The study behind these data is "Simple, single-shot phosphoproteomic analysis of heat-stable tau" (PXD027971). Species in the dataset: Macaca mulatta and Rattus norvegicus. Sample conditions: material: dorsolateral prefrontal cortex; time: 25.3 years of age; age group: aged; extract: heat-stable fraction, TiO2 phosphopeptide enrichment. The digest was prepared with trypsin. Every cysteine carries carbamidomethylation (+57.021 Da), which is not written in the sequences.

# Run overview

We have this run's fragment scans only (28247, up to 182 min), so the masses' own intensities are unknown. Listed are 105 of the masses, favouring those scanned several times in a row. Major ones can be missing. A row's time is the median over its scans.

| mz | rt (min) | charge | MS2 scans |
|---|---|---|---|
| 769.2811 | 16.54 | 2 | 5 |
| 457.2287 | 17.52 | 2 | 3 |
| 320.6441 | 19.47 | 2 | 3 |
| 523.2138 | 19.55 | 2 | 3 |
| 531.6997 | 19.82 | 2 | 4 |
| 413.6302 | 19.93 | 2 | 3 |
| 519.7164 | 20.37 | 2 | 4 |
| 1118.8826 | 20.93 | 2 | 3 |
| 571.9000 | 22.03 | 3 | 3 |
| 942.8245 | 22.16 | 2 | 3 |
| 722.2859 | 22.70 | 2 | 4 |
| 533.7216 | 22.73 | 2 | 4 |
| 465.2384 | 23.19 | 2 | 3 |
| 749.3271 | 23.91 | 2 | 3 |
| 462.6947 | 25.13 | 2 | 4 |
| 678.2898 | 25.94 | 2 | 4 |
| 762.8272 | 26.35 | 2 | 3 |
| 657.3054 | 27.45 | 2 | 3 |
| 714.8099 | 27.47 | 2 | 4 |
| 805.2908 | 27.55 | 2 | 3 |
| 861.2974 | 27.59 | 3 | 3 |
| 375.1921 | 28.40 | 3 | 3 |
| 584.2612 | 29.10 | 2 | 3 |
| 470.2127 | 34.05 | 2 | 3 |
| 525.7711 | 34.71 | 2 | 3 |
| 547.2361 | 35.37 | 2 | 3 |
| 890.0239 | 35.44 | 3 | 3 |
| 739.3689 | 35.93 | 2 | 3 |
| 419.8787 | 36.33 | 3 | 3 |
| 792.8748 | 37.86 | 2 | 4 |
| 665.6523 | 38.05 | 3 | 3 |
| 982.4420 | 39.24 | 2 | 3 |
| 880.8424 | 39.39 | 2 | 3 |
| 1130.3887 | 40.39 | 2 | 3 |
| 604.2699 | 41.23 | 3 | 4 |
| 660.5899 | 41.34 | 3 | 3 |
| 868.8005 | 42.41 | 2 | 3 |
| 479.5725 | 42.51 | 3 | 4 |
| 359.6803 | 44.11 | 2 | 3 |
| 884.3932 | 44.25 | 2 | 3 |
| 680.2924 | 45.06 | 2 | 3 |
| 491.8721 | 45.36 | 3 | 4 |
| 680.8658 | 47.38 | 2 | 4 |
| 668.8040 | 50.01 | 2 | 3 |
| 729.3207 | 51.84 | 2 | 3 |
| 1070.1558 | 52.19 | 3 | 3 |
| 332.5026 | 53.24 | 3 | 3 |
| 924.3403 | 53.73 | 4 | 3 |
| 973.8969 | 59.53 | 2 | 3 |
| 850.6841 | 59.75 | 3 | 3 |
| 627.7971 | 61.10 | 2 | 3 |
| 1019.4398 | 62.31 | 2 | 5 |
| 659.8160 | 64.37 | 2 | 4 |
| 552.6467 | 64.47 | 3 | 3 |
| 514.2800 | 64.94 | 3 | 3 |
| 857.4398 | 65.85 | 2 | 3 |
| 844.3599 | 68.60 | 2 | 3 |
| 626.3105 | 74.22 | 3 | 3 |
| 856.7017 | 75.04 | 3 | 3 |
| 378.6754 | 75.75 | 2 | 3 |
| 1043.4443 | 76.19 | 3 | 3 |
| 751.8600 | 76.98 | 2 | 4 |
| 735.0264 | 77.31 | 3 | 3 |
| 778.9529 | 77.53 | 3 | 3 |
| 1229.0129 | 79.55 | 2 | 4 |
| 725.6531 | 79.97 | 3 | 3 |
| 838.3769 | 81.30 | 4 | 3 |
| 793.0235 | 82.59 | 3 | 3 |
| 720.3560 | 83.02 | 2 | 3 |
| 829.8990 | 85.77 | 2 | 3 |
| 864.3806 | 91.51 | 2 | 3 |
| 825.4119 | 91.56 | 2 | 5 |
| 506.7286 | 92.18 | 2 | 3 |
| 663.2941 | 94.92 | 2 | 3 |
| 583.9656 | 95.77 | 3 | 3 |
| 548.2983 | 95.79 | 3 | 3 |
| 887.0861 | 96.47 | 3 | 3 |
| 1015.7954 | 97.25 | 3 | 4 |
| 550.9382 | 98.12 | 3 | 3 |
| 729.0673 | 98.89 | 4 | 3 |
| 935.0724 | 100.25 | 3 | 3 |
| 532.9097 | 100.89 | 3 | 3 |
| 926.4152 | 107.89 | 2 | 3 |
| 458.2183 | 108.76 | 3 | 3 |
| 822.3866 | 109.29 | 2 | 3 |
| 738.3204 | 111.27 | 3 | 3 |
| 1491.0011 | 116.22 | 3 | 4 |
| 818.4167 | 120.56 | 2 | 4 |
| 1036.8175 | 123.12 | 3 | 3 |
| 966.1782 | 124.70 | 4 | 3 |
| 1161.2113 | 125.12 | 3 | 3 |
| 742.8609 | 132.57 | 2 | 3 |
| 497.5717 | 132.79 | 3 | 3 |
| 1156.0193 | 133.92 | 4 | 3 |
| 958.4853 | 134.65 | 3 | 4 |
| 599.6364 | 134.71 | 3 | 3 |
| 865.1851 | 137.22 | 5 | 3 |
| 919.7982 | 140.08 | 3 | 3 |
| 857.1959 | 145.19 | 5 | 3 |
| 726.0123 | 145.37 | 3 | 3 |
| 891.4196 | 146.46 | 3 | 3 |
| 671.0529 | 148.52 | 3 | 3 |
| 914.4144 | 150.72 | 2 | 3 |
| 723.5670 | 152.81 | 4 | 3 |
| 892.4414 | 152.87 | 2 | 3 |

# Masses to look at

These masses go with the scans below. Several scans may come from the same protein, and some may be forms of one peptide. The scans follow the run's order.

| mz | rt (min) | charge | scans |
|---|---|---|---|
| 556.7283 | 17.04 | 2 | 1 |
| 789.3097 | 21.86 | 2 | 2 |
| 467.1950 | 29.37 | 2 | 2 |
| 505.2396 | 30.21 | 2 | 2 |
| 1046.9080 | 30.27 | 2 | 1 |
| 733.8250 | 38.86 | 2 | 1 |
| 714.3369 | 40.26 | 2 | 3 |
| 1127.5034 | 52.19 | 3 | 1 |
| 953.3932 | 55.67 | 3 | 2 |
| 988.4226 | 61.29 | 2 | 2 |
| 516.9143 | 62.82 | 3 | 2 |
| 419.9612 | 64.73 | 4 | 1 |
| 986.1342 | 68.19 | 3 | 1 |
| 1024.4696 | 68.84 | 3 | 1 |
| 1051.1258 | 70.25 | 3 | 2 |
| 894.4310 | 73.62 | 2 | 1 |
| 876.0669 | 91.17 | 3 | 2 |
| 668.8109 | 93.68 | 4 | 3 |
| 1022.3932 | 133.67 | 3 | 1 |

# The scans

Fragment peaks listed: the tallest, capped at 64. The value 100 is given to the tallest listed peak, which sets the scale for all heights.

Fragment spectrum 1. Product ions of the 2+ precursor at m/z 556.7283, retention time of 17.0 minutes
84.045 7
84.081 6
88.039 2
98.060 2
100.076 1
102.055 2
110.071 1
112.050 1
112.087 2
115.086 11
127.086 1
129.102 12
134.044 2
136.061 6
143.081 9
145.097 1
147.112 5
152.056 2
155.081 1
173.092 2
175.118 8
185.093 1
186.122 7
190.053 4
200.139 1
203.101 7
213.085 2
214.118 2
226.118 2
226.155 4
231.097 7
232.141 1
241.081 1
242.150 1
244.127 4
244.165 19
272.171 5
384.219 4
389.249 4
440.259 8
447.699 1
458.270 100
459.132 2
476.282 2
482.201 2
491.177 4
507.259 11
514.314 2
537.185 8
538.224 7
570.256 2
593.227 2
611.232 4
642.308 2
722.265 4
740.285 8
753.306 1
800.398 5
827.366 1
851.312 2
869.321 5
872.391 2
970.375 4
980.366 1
Suggested sequence: AATEEEGT[Phospho]PK
Match confidence: 99%
From: Brain abundant membrane attached signal protein 1 (BASP1, H9ERL9)
Peak identities: {"y1": 147.11, "y2": 244.17, "y4": 482.20, "y5": 611.23, "y6": 740.29, "y7": 869.32, "y8": 970.38, "b2": 143.08, "b3": 244.13, "y1-H2O": 129.10, "y2-H2O": 226.16, "y4-H3PO4": 384.22, "y5-H2O": 593.23, "y6-H3PO4": 642.31, "y6-H2O": 722.27, "y7-H2O": 851.31, "y8-H3PO4": 872.39, "b3-H2O": 226.12, "a2": 115.09, "Imm-E-H2O": 84.05, "Imm-K-NH3": 84.08, "Imm-E": 102.06}

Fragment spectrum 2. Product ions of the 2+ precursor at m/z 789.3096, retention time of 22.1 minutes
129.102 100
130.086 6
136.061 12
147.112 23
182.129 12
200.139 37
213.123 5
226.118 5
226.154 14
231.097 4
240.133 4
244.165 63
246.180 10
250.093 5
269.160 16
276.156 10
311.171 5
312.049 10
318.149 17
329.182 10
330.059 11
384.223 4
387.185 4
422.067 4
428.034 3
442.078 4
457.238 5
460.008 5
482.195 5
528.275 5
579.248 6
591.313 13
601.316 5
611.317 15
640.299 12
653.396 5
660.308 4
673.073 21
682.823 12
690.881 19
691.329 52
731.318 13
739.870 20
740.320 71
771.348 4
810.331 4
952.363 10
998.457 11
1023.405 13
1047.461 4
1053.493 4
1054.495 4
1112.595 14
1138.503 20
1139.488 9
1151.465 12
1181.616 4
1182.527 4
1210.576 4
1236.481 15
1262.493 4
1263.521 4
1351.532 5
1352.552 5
Against scan 1, the neutral mass is about 465.16 Da heavier. The peaks in common include scan 1's y1, y2 and y4.
Suggested sequence: KAEGAAT[Phospho]EEEGT[Phospho]PK
Match confidence: 99%
From: Brain abundant membrane attached signal protein 1 (BASP1, H9ERL9)
Peak identities: {"y1": 147.11, "y2": 244.17, "y4": 482.20, "b2": 200.14, "b3": 329.18, "b5": 457.24, "b6": 528.28, "y1-H2O": 129.10, "y1-NH3": 130.09, "y2-H2O": 226.15, "y4-H3PO4": 384.22, "y7-H3PO4": 771.35, "y8-H3PO4": 952.36, "y9-H3PO4": 1023.41, "y11-H3PO4": 1151.47, "y13-H3PO4": 1351.53, "b2-H2O": 182.13, "b3-H2O": 311.17, "b7-H3PO4": 611.32, "b12-H3PO4": 1236.48, "precursor-H3PO4++": 740.32}

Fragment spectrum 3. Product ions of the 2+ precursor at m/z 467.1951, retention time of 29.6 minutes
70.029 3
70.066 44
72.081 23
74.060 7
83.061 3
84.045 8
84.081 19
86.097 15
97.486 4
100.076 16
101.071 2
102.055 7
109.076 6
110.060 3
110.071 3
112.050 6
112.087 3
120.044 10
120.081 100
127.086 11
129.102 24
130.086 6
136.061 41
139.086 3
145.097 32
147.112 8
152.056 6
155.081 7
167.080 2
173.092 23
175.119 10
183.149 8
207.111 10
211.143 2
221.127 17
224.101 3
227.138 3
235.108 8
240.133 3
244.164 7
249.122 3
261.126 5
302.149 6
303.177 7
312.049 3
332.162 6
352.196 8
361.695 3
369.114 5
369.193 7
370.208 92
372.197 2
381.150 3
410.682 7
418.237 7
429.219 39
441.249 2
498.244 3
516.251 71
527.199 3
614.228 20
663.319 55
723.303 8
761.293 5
Suggested sequence: ATFSGS[Phospho]AGR
Match confidence: 99%
From: Insulin receptor substrate 2 (IRS2, F7DE94)
Peak identities: {"y1": 175.12, "y3": 303.18, "y5": 527.20, "y6": 614.23, "y7": 761.29, "y7++": 381.15, "b2": 173.09, "y4-H3PO4": 372.20, "y5-H3PO4": 429.22, "y6-H3PO4": 516.25, "y7-H3PO4": 663.32, "y7-H3PO4++": 332.16, "b2-H2O": 155.08, "b3-H2O": 302.15, "a2": 145.10, "int. FS-CO": 207.11, "int. TF-CO": 221.13, "int. FS": 235.11, "int. TF": 249.12, "Imm-T": 74.06, "Imm-R-NH3": 112.09, "Imm-F": 120.08}

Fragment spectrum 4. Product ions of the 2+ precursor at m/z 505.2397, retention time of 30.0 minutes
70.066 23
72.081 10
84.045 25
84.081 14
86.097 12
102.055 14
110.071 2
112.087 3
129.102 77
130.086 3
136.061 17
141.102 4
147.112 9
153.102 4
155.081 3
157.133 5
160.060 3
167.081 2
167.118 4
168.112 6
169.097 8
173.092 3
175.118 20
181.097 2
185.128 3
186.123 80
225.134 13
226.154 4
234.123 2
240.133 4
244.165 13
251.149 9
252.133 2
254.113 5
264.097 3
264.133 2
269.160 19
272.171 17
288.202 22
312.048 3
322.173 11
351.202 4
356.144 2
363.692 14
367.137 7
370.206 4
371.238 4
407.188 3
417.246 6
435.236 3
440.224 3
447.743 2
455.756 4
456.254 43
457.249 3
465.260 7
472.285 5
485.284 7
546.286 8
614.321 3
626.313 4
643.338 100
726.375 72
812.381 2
Suggested sequence: GKT[Phospho]PEEIR
Match confidence: 99%
From: S-phase kinase-associated protein 1 (Skp1, Q6PEC4, Rattus norvegicus)
Peak identities: {"y1": 175.12, "y2": 288.20, "y3": 417.25, "y4": 546.29, "y5": 643.34, "y5++": 322.17, "b2": 186.12, "b3": 367.14, "y5-NH3": 626.31, "y6-H3PO4": 726.38, "y6-H3PO4++": 363.69, "b2-H2O": 168.11, "b2-NH3": 169.10, "b3-H3PO4": 269.16, "precursor-H3PO4++": 456.25, "int. PEE": 356.14, "Imm-P": 70.07, "Imm-E-H2O": 84.05, "Imm-K-NH3": 84.08, "Imm-L/I": 86.10, "Imm-E": 102.06, "Imm-R-NH3": 112.09}

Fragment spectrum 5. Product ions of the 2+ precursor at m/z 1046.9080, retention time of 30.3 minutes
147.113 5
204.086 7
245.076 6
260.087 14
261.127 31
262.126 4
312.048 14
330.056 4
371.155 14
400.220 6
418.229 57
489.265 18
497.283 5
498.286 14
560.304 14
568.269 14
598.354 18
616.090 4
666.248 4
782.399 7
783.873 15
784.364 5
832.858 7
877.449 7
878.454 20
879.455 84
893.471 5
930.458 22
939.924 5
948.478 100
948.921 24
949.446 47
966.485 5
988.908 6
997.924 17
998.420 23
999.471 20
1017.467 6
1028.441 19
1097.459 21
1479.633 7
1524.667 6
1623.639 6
Suggested sequence: SDGAPASDS[Phospho]KPGS[Phospho]SEAAPSSK
Match confidence: 25%
Not ruled out: SDGAPASDS[Phospho]KPGSS[Phospho]EAAPSSK (prob. 25%); SDGAPAS[Phospho]DSKPGS[Phospho]SEAAPSSK (prob. 20%); SDGAPAS[Phospho]DSKPGSS[Phospho]EAAPSSK (prob. 20%)
Same sequence; the site is what is uncertain.
From: Brain abundant membrane attached signal protein 1 (BASP1, H9ERL9)
Peak identities for the first candidate: {"y1": 147.11, "y4": 418.23, "y5": 489.27, "y6": 560.30, "y11": 1097.46, "b3": 260.09, "y4-H2O": 400.22, "y11-H3PO4": 999.47, "y17-H3PO4++": 832.86, "precursor-H3PO4++": 997.92, "int. PASD": 371.16, "int. PASDS[Phospho]K": 666.25, "precursor-H3PO4++ 13C": 998.42}

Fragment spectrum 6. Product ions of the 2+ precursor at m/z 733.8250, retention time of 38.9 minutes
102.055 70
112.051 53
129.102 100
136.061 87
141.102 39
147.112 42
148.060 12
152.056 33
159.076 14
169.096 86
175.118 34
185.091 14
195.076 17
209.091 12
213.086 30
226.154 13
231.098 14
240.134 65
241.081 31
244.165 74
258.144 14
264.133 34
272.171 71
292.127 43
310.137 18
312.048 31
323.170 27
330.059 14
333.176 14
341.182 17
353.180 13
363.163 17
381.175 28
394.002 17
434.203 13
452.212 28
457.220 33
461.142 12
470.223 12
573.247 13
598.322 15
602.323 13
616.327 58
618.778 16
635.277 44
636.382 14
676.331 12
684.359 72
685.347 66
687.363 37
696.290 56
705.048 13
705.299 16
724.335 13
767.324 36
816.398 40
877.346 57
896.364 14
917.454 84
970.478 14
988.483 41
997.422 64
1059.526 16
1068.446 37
Suggested sequence: ET[Phospho]PAATEAPSSTPK
Match confidence: 90%
From: Brain abundant membrane attached signal protein 1 (BASP1, H9ERL9)
Peak identities: {"y1": 147.11, "y2": 244.17, "y6": 616.33, "y7": 687.36, "y8": 816.40, "y9": 917.45, "y10": 988.48, "y11": 1059.53, "y1-H2O": 129.10, "y2-H2O": 226.15, "y6-H2O": 598.32, "y10-H2O": 970.48, "b2-H3PO4": 213.09, "b3-H3PO4": 310.14, "b4-H3PO4": 381.18, "b4-H2O": 461.14, "b5-H3PO4": 452.21, "a1": 102.06, "int. PAA": 240.13, "int. PAAT": 341.18, "int. PAATE": 470.22}

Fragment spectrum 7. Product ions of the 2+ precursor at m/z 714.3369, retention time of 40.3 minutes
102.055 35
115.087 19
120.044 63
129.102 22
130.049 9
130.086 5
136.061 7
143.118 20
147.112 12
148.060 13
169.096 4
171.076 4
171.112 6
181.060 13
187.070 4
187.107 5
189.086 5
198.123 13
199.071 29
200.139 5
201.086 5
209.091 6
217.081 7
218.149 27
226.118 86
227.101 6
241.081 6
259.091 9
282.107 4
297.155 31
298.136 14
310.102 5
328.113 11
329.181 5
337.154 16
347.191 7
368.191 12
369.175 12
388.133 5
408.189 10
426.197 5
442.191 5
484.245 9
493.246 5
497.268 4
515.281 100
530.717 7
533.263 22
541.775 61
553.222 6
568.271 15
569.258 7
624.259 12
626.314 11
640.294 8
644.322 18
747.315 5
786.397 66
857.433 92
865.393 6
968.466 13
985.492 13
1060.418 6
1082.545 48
Suggested sequence: ESEPQAAAEPAEAK
Match confidence: 99%
From: Brain abundant membrane attached signal protein 1 (BASP1, H9ERL9)
Peak identities: {"y1": 147.11, "y2": 218.15, "y3": 347.19, "y5": 515.28, "y6": 644.32, "y8": 786.40, "y9": 857.43, "y10": 985.49, "y10++": 493.25, "y11": 1082.55, "y11++": 541.78, "b2": 217.08, "y1-H2O": 129.10, "y1-NH3": 130.09, "y2-H2O": 200.14, "y3-H2O": 329.18, "y5-H2O": 497.27, "y6-H2O": 626.31, "y10-NH3": 968.47, "y10-H2O++": 484.25, "y11-NH3++": 533.26, "b2-H2O": 199.07, "b3-H2O": 328.11, "b5-H2O": 553.22, "b6-H2O": 624.26, "a1": 102.06, "a2": 189.09, "int. PA": 169.10, "int. PQ-CO": 198.12, "int. AE": 201.09, "int. EP-H2O": 209.09, "int. PQ": 226.12, "int. EP": 227.10, "int. PQA": 297.16, "int. PQAA": 368.19, "int. AAEP": 369.18, "int. EPQA": 426.20, "int. SEPQ": 442.19, "int. PQAAAE": 568.27}

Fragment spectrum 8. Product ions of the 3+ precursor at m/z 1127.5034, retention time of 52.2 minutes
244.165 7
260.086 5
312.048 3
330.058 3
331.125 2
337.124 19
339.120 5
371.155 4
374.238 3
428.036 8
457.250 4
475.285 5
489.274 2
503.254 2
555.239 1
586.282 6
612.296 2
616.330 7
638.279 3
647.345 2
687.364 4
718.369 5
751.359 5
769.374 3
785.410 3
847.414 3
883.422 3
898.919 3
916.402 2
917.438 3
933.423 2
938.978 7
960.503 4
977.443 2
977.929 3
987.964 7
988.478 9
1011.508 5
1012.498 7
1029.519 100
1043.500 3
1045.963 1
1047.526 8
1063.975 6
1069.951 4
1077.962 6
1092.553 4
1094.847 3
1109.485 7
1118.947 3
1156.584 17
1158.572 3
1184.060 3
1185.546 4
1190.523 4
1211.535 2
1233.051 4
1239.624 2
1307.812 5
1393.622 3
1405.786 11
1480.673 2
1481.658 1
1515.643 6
Against scan 6, this peptide measures about 1913.85 Da heavier. Recurring here: that scan's y2, y6, y7 and y10.
Suggested sequence: SDGAPASDSKPGSSEAAPSSKET[Phospho]PAATEAPSSTPK
Match confidence: 65%
Not ruled out: SDGAPASDSKPGSSEAAPSS[Phospho]KETPAATEAPSSTPK (prob. 10%); SDGAPASDSKPGSSEAAPS[Phospho]SKETPAATEAPSSTPK (prob. 10%)
Same sequence; the site is what is uncertain.
From: Brain abundant membrane attached signal protein 1 (BASP1, H9ERL9)
Peak identities for the first candidate: {"y2": 244.17, "y6": 616.33, "y7": 687.36, "y10": 988.48, "y12": 1156.58, "y18++": 933.42, "y25++": 1233.05, "b3": 260.09, "b4": 331.13, "b10": 916.40, "b17": 1515.64, "y13-H3PO4": 1239.62, "y25-H3PO4++": 1184.06, "b23-H3PO4++": 1063.98, "precursor-H3PO4+++": 1094.85, "int. PASD": 371.16, "int. PASDSK": 586.28}

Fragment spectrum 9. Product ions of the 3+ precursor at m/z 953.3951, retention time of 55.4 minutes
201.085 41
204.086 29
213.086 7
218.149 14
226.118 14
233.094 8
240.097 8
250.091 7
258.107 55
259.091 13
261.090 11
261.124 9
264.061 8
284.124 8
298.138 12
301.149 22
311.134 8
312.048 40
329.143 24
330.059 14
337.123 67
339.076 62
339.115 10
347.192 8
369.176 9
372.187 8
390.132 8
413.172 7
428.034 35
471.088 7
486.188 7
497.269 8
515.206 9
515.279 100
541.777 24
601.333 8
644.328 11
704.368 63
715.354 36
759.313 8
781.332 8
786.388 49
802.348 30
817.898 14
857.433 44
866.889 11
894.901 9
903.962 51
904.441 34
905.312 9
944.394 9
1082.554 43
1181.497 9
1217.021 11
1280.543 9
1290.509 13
Relative to scan 7, this peptide measures about 1430.50 Da heavier. The peaks in common include scan 7's y2, y3, y5, y6, y8, y9, y11 and y11++.
Suggested sequence: AEGAATEEEGT[Phospho]PKES[Phospho]EPQAAAEPAEAK
Match confidence: 85%
Not ruled out: AEGAAT[Phospho]EEEGTPKES[Phospho]EPQAAAEPAEAK (prob. 10%)
Same sequence; the site is what is uncertain.
From: Brain abundant membrane attached signal protein 1 (BASP1, H9ERL9)
Peak identities for the first candidate: {"y2": 218.15, "y3": 347.19, "y5": 515.28, "y6": 644.33, "y7": 715.35, "y8": 786.39, "y9": 857.43, "y11": 1082.55, "y11++": 541.78, "y16++": 866.89, "b2": 201.09, "b3": 258.11, "b4": 329.14, "b8": 759.31, "y5-H2O": 497.27, "y16-H3PO4++": 817.90, "y25-H3PO4++": 1280.54, "b3-H2O": 240.10, "b4-H2O": 311.13, "a4": 301.15, "int. PQ": 226.12, "int. EE": 259.09, "int. AEP": 298.14, "int. AAEP": 369.18}

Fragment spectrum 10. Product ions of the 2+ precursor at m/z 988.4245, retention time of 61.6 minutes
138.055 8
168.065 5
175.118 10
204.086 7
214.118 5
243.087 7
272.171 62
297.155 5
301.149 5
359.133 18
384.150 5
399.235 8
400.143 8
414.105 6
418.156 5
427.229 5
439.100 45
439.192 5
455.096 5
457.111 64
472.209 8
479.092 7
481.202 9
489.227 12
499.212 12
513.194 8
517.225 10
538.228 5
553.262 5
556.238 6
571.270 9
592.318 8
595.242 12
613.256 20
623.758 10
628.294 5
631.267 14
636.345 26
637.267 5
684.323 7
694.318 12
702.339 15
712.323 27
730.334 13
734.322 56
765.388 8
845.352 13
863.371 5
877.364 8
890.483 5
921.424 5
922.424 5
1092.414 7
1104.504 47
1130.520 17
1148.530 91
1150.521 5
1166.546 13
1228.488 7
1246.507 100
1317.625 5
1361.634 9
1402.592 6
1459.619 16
Suggested sequence: SSEGGVGGVPGGGDEPPTS[Phospho]PR
Match confidence: 95%
From: Insulin receptor substrate 2 (IRS2, F7DE94)
Peak identities: {"y1": 175.12, "y2": 272.17, "y5": 637.27, "y6": 734.32, "y7": 863.37, "y12": 1246.51, "y12++": 623.76, "y14": 1402.59, "y15": 1459.62, "b5": 418.16, "b6": 517.23, "b8": 631.27, "b9": 730.33, "y6-H3PO4": 636.35, "y7-H3PO4": 765.39, "y7-H2O": 845.35, "y12-H3PO4": 1148.53, "y12-H2O": 1228.49, "y15-H3PO4": 1361.63, "b5-H2O": 400.14, "b6-H2O": 499.21, "b7-H2O": 556.24, "b8-H2O": 613.26, "b9-H2O": 712.32, "a6": 489.23, "a9": 702.34, "int. GGV": 214.12, "int. PGGGD": 384.15, "int. PGGGDE": 513.19}

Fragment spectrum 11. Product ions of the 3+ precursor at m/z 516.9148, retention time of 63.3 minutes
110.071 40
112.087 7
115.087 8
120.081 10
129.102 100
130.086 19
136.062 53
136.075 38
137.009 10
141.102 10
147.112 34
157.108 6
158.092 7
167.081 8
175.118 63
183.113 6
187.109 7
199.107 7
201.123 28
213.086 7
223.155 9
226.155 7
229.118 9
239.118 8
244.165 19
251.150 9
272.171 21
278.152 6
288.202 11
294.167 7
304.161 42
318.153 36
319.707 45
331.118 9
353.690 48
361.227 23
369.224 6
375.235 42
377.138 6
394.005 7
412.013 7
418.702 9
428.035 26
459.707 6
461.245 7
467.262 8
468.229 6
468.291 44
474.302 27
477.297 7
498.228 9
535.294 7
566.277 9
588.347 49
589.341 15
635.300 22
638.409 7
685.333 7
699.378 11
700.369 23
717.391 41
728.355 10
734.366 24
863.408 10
Suggested sequence: RHNSAS[Phospho]VENVSLR
Match confidence: 60%
Not ruled out: RHNS[Phospho]ASVENVSLR (prob. 35%)
Same sequence; the site is what is uncertain.
From: Insulin receptor substrate 2 (IRS2, F7DE94)
Peak identities for the first candidate: {"y1": 175.12, "y2": 288.20, "y3": 375.24, "y4": 474.30, "y5": 588.35, "y6": 717.39, "b2": 294.17, "b5": 566.28, "y1-H2O": 157.11, "y1-NH3": 158.09, "y6-H2O": 699.38, "y6-NH3": 700.37, "b4-H2O++": 239.12, "b6-H3PO4": 635.30, "b6-H3PO4++": 318.15, "b7-H3PO4": 734.37, "b8-H3PO4": 863.41, "Imm-H": 110.07, "Imm-R-NH3": 112.09}

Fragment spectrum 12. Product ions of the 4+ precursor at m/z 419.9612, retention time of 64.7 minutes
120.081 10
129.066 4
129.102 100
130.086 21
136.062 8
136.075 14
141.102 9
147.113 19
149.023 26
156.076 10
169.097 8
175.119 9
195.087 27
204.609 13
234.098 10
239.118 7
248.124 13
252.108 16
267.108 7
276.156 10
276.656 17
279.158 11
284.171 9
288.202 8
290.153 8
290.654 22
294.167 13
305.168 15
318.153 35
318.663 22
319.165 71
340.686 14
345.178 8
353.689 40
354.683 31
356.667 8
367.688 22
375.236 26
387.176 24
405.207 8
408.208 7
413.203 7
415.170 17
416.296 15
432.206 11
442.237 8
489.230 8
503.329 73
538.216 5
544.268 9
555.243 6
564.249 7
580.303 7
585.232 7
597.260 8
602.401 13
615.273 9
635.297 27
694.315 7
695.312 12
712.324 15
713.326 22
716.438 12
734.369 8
Suggested sequence: RHNSAS[Phospho]VENVSLRK
Match confidence: 75%
Not ruled out: RHNS[Phospho]ASVENVSLRK (prob. 20%)
Same sequence; the site is what is uncertain.
From: Insulin receptor substrate 2 (IRS2, F7DE94)
Peak identities for the first candidate: {"y1": 147.11, "y3": 416.30, "y4": 503.33, "y5": 602.40, "y6": 716.44, "b2": 294.17, "b3": 408.21, "b3++": 204.61, "b4++": 248.12, "b9++": 538.22, "y1-H2O": 129.10, "y1-NH3": 130.09, "b2-H2O": 276.16, "b4-H2O++": 239.12, "b6-H3PO4": 635.30, "b6-H3PO4++": 318.15, "b7-H3PO4": 734.37, "b7-H3PO4++": 367.69, "b8-H3PO4++": 432.21, "b9-H3PO4++": 489.23}
Probably mixed in: HGGYKPSDEHK/3 at m/z 418.87, with b2 195.09, b3 252.11, y2 284.17, b4 415.17, y5 615.27, y6 712.32

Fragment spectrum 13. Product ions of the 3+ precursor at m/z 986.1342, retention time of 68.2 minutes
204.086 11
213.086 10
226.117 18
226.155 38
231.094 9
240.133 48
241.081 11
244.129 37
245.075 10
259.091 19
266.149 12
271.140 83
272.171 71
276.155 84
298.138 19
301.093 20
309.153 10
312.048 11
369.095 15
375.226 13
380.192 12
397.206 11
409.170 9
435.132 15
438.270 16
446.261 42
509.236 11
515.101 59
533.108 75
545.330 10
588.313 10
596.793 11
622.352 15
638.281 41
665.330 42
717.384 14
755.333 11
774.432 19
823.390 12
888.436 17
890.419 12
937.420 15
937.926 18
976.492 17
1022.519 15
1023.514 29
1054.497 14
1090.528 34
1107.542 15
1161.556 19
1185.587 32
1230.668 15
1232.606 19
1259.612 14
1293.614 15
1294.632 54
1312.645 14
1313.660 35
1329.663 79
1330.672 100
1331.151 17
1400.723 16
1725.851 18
Suggested sequence: AQAPAAS[Phospho]AEEPKPVEAPAANSDQTVAVKE
Match confidence: 99%
From: Brain abundant membrane attached signal protein 1 (BASP1, H9ERL9)
Peak identities: {"y2": 276.16, "y3": 375.23, "y4": 446.26, "y5": 545.33, "y7": 774.43, "y9": 976.49, "y10": 1090.53, "y11": 1161.56, "y12": 1232.61, "y13": 1329.66, "y13++": 665.33, "y14": 1400.72, "y17": 1725.85, "y24++": 1259.61, "b3": 271.14, "y13-NH3": 1312.65, "y26-H3PO4++": 1294.63, "int. APA": 240.13, "int. EAP": 298.14, "int. PVEA": 397.21, "int. PKPVEA": 622.35, "y13 13C": 1330.67}

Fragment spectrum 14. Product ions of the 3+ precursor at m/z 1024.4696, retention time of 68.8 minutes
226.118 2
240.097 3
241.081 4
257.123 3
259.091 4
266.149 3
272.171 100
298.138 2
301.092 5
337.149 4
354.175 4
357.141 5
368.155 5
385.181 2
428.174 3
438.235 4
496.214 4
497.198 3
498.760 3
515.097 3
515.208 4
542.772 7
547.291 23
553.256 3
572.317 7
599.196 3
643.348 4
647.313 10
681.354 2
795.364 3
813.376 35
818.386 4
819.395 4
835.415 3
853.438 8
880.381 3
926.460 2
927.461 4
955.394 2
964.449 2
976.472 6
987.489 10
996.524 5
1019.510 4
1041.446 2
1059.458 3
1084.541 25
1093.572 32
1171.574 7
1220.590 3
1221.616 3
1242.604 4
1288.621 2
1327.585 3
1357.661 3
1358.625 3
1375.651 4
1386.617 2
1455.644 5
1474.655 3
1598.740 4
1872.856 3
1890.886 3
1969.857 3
Suggested sequence: ATKPSPAEAPS[Phospho]PTASPSGDASPPATAPYDPR
Match confidence: 75%
Not ruled out: ATKPSPAEAPSPT[Phospho]ASPSGDASPPATAPYDPR (prob. 5%); ATKPSPAEAPSPTAS[Phospho]PSGDASPPATAPYDPR (prob. 5%)
Same sequence; the site is what is uncertain.
From: Zinc finger CCCH domain-containing protein 4 (ZC3H4, F7GSF2)
Peak identities for the first candidate: {"y2": 272.17, "y5": 647.31, "y7": 819.40, "y9": 987.49, "y10": 1084.54, "y10++": 542.77, "y11": 1171.57, "y12": 1242.60, "y16": 1598.74, "b9": 853.44, "b14": 1386.62, "b11-H3PO4": 1019.51, "b15-H2O": 1455.64, "b21-H2O": 1969.86, "a14": 1358.63, "int. PPA": 266.15, "int. PAE": 298.14, "int. PSGD": 357.14, "int. PSGDA": 428.17, "int. PPATA": 438.24, "int. PSGDAS": 515.21}

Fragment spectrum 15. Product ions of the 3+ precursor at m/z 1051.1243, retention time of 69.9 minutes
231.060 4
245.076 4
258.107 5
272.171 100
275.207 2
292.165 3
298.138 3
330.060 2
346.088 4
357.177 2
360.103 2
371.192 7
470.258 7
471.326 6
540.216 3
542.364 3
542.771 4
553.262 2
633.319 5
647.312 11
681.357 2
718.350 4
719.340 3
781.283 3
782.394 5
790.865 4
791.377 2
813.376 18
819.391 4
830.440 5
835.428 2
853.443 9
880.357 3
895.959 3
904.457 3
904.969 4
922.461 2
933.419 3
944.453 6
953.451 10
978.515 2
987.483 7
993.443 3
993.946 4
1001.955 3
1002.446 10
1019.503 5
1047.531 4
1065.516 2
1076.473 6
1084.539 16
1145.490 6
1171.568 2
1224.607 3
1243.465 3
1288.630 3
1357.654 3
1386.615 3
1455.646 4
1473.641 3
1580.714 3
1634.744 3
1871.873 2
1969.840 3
Suggested sequence: ATKPSPAEAPS[Phospho]PTASPS[Phospho]GDASPPATAPYDPR
Match confidence: 35%
Not ruled out: ATKPSPAEAPS[Phospho]PTASPSGDAS[Phospho]PPATAPYDPR (prob. 25%); ATKPSPAEAPS[Phospho]PTAS[Phospho]PSGDASPPATAPYDPR (prob. 20%)
Same sequence; the site is what is uncertain.
From: Zinc finger CCCH domain-containing protein 4 (ZC3H4, F7GSF2), if the peptide is right
Peak identities for the first candidate: {"y2": 272.17, "y5": 647.31, "y6": 718.35, "y7": 819.39, "y9": 987.48, "y10": 1084.54, "y10++": 542.77, "y11": 1171.57, "b8": 782.39, "b9": 853.44, "b14": 1386.62, "b15": 1473.64, "y12-H2O": 1224.61, "y16-H3PO4": 1580.71, "y16-H3PO4++": 790.87, "b9-H2O": 835.43, "b11-H3PO4": 1019.50, "b15-H2O": 1455.65, "b21-H3PO4": 1969.84, "int. PAE": 298.14, "int. PTAS": 357.18, "int. PSPAEA": 553.26}

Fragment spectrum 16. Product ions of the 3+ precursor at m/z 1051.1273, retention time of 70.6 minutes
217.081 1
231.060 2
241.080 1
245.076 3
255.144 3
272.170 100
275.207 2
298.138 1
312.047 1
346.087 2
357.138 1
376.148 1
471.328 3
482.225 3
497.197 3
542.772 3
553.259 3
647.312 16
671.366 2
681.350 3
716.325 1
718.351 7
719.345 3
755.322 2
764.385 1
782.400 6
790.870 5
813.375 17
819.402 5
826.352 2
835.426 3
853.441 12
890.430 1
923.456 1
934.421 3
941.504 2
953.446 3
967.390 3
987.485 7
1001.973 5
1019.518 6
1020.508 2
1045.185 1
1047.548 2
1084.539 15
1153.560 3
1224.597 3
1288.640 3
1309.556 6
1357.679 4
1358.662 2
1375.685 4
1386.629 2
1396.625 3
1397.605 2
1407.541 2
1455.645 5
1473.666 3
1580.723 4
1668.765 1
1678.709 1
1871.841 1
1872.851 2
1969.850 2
Suggested sequence: ATKPSPAEAPS[Phospho]PTASPSGDAS[Phospho]PPATAPYDPR
Match confidence: 95%
From: Zinc finger CCCH domain-containing protein 4 (ZC3H4, F7GSF2)
Peak identities: {"y2": 272.17, "y5": 647.31, "y6": 718.35, "y7": 819.40, "y8": 890.43, "y9": 987.49, "y10": 1084.54, "y10++": 542.77, "y16": 1678.71, "b8": 782.40, "b9": 853.44, "b14": 1386.63, "b15": 1473.67, "y2-NH3": 255.14, "y11-H3PO4": 1153.56, "y12-H3PO4": 1224.60, "y16-H3PO4": 1580.72, "y16-H3PO4++": 790.87, "b8-H2O": 764.39, "b9-H2O": 835.43, "b11-H3PO4": 1019.52, "b14-H3PO4": 1288.64, "b15-H3PO4": 1375.69, "b15-H2O": 1455.65, "b21-H3PO4": 1969.85, "int. PAE": 298.14, "int. PSGD": 357.14, "int. PYD": 376.15, "int. PSPAE": 482.23, "int. PSPAEA": 553.26}

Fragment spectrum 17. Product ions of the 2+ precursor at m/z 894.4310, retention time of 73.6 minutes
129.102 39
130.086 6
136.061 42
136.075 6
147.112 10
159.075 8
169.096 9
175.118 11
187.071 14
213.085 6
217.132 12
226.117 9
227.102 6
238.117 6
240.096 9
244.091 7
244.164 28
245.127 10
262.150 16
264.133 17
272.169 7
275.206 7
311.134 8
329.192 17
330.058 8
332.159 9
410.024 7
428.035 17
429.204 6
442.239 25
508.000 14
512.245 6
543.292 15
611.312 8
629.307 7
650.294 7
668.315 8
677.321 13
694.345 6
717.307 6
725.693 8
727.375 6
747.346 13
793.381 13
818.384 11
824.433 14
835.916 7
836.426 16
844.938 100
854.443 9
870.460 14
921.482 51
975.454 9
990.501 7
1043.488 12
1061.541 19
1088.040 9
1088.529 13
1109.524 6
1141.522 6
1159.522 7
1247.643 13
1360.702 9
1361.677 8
Suggested sequence: ALSGGGSVAS[Phospho]PPPSPAMPK
Match confidence: 90%
From: GRB10 interacting GYF protein 1 (GIGYF1, F7DKV0)
Peak identities: {"y1": 147.11, "y2": 244.16, "y5": 543.29, "y7": 727.38, "y8": 824.43, "y9": 921.48, "y11": 1159.52, "y1-H2O": 129.10, "y1-NH3": 130.09, "y10-H3PO4": 990.50, "y11-H3PO4": 1061.54, "y13-H3PO4": 1247.64, "y15-H3PO4": 1361.68, "b7-H2O": 512.25, "b8-H2O": 611.31}

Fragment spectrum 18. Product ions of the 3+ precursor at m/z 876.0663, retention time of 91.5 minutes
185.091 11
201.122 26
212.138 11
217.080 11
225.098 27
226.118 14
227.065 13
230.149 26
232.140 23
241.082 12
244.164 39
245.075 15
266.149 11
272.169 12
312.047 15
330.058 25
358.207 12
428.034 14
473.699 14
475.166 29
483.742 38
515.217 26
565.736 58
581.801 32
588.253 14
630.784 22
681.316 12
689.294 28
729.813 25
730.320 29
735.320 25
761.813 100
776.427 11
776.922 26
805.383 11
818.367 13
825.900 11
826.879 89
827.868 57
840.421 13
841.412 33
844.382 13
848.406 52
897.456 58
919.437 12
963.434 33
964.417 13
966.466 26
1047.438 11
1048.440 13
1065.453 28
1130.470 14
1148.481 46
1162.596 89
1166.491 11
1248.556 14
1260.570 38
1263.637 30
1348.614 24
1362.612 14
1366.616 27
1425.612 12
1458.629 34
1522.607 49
Suggested sequence: HSSETFSSTTTVTPVS[Phospho]PSFAHNPK
Match confidence: 90%
From: Insulin receptor substrate 2 (IRS2, F7DE94)
Peak identities: {"y2": 244.16, "y3": 358.21, "y8": 897.46, "y11": 1260.57, "y11++": 630.78, "y12++": 681.32, "b2": 225.10, "b6": 689.29, "b10": 1065.45, "b11": 1166.49, "b13": 1366.62, "y9-H3PO4": 966.47, "y9-H3PO4++": 483.74, "y11-H3PO4": 1162.60, "y11-H3PO4++": 581.80, "y12-H3PO4": 1263.64, "b9-H2O++": 473.70, "b10-H2O": 1047.44, "b11-H2O": 1148.48, "b13-H2O": 1348.61, "b10-H2O 13C": 1048.44}

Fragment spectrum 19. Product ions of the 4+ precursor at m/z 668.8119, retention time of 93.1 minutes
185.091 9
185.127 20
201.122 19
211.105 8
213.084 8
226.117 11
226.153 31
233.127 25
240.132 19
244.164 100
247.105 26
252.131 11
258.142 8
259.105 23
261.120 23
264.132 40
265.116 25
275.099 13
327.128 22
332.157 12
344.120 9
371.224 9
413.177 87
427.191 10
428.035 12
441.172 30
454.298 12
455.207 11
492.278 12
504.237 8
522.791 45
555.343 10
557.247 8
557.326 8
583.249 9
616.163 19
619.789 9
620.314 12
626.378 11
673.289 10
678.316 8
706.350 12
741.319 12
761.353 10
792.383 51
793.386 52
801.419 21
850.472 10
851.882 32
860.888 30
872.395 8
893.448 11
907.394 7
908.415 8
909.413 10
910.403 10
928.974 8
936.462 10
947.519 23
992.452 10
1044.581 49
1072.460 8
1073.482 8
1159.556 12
Suggested sequence: EYSPPY[Phospho]APSHQQYPPSHATPLPK
Match confidence: 35%
Not ruled out: EYS[Phospho]PPYAPSHQQYPPSHATPLPK (prob. 20%); EYSPPYAPS[Phospho]HQQYPPSHATPLPK (prob. 15%); EYSPPYAPSHQQY[Phospho]PPSHATPLPK (prob. 15%)
Same sequence; the site is what is uncertain.
From: Zinc finger CCCH domain-containing protein 4 (ZC3H4, F7GSF2)
Peak identities for the first candidate: {"y2": 244.16, "y4": 454.30, "y5": 555.34, "y6": 626.38, "y8": 850.47, "y9": 947.52, "y10": 1044.58, "y10++": 522.79, "y2-H2O": 226.15, "y14-NH3++": 792.38, "b2-H2O": 275.10, "a2": 265.12, "int. PSHQQY": 741.32}

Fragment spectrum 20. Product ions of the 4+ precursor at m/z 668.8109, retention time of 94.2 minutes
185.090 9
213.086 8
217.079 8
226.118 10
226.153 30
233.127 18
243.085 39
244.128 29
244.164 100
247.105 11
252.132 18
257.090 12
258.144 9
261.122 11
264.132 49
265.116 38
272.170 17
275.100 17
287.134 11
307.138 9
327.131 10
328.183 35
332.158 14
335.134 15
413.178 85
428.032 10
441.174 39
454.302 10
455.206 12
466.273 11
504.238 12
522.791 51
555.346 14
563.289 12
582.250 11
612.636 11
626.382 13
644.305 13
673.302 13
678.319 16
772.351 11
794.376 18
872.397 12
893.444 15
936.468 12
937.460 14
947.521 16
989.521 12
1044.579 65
Suggested sequence: EYSPPYAPSHQQY[Phospho]PPSHATPLPK
Match confidence: 60%
Not ruled out: EYS[Phospho]PPYAPSHQQYPPSHATPLPK (prob. 10%); EYSPPY[Phospho]APSHQQYPPSHATPLPK (prob. 10%); EYSPPYAPS[Phospho]HQQYPPSHATPLPK (prob. 5%)
Same sequence; the site is what is uncertain.
From: Zinc finger CCCH domain-containing protein 4 (ZC3H4, F7GSF2)
Peak identities for the first candidate: {"y2": 244.16, "y4": 454.30, "y5": 555.35, "y6": 626.38, "y9": 947.52, "y10": 1044.58, "y10++": 522.79, "y11++": 644.31, "y2-H2O": 226.15, "b2-H2O": 275.10, "a2": 265.12, "int. PYA": 332.16}

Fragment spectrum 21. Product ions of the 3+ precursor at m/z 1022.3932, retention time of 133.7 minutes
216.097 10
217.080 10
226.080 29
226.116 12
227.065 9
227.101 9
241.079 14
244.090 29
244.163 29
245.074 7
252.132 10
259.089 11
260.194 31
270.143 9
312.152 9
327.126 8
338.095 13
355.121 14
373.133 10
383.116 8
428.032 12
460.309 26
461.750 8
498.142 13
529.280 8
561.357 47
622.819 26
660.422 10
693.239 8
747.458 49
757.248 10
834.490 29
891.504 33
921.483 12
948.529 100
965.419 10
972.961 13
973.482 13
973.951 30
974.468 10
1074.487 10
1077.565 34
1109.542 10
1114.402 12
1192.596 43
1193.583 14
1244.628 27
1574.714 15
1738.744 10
Suggested sequence: ENEEGDTGNWYS[Phospho]S[Phospho]DEDEGGSSVTSILK
Match confidence: 30%
Not ruled out: ENEEGDT[Phospho]GNWYS[Phospho]SDEDEGGSSVTSILK (prob. 20%); ENEEGDT[Phospho]GNWYSS[Phospho]DEDEGGSSVTSILK (prob. 15%); ENEEGDTGNWY[Phospho]SS[Phospho]DEDEGGSSVTSILK (prob. 10%)
Same sequence; the site is what is uncertain.
From: Zinc finger CCCH domain-containing protein 4 (ZC3H4, F7GSF2), if the peptide is right
Peak identities for the first candidate: {"y2": 260.19, "y4": 460.31, "y5": 561.36, "y6": 660.42, "y7": 747.46, "y8": 834.49, "y9": 891.50, "y10": 948.53, "y11": 1077.57, "y12": 1192.60, "b2": 244.09, "b3": 373.13, "b2-H2O": 226.08, "b2-NH3": 227.07, "b3-H2O": 355.12, "b7-H2O": 757.25, "b10-H2O": 1114.40, "a2": 216.10, "int. DT": 217.08, "int. EE-H2O": 241.08, "int. DE": 245.07, "int. EE": 259.09}

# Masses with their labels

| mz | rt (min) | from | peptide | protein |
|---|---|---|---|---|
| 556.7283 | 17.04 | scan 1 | AATEEEGT[Phospho]PK | BASP1 |
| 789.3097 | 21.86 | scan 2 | KAEGAAT[Phospho]EEEGT[Phospho]PK | BASP1 |
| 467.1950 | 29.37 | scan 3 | ATFSGS[Phospho]AGR | IRS2 |
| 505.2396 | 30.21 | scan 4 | GKT[Phospho]PEEIR | Skp1 |
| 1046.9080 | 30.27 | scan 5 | SDGAPASDS[Phospho]KPGS[Phospho]SEAAPSSK (site uncertain) | BASP1 |
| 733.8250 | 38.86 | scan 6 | ET[Phospho]PAATEAPSSTPK | BASP1 |
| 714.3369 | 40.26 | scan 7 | ESEPQAAAEPAEAK | BASP1 |
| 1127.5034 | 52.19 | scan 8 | SDGAPASDSKPGSSEAAPSSKET[Phospho]PAATEAPSSTPK (site uncertain) | BASP1 |
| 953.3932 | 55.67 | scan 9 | AEGAATEEEGT[Phospho]PKES[Phospho]EPQAAAEPAEAK (site uncertain) | BASP1 |
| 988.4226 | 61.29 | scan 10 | SSEGGVGGVPGGGDEPPTS[Phospho]PR | IRS2 |
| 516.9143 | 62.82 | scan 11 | RHNSAS[Phospho]VENVSLR (site uncertain) | IRS2 |
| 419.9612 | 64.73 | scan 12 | RHNSAS[Phospho]VENVSLRK (site uncertain) | IRS2 |
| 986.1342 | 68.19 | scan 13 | AQAPAAS[Phospho]AEEPKPVEAPAANSDQTVAVKE | BASP1 |
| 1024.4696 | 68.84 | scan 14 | ATKPSPAEAPS[Phospho]PTASPSGDASPPATAPYDPR (site uncertain) | ZC3H4 |
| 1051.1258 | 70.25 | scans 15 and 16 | ATKPSPAEAPS[Phospho]PTASPSGDAS[Phospho]PPATAPYDPR | ZC3H4 |
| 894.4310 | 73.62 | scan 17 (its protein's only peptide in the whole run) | ALSGGGSVAS[Phospho]PPPSPAMPK | GIGYF1 (rests on one peptide) |
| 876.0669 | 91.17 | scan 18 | HSSETFSSTTTVTPVS[Phospho]PSFAHNPK | IRS2 |
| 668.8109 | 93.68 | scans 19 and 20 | EYSPPYAPSHQQY[Phospho]PPSHATPLPK (site uncertain) | ZC3H4 |
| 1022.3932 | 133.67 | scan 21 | ENEEGDTGNWYS[Phospho]S[Phospho]DEDEGGSSVTSILK (only a guess) | ZC3H4, if the peptide is right |

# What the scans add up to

- Scans 1, 2, 5, 6, 7, 8, 9 and 13: 8 peptides of Brain abundant membrane attached signal protein 1 (BASP1, H9ERL9). These scans cover residues 25-52 and 164-227 of its 227 residues.
- Scans 3, 10, 11, 12 and 18: 5 peptides of Insulin receptor substrate 2 (IRS2, F7DE94). These scans cover residues 600-608 and 1142-1200 of its 1394 residues.
- Scans 14, 16, 19 and 20: 2 peptides of Zinc finger CCCH domain-containing protein 4 (ZC3H4, F7GSF2). These scans cover residues 157-179 and 1094-1124 of its 1303 residues. Scans 15 and 21 may belong here too.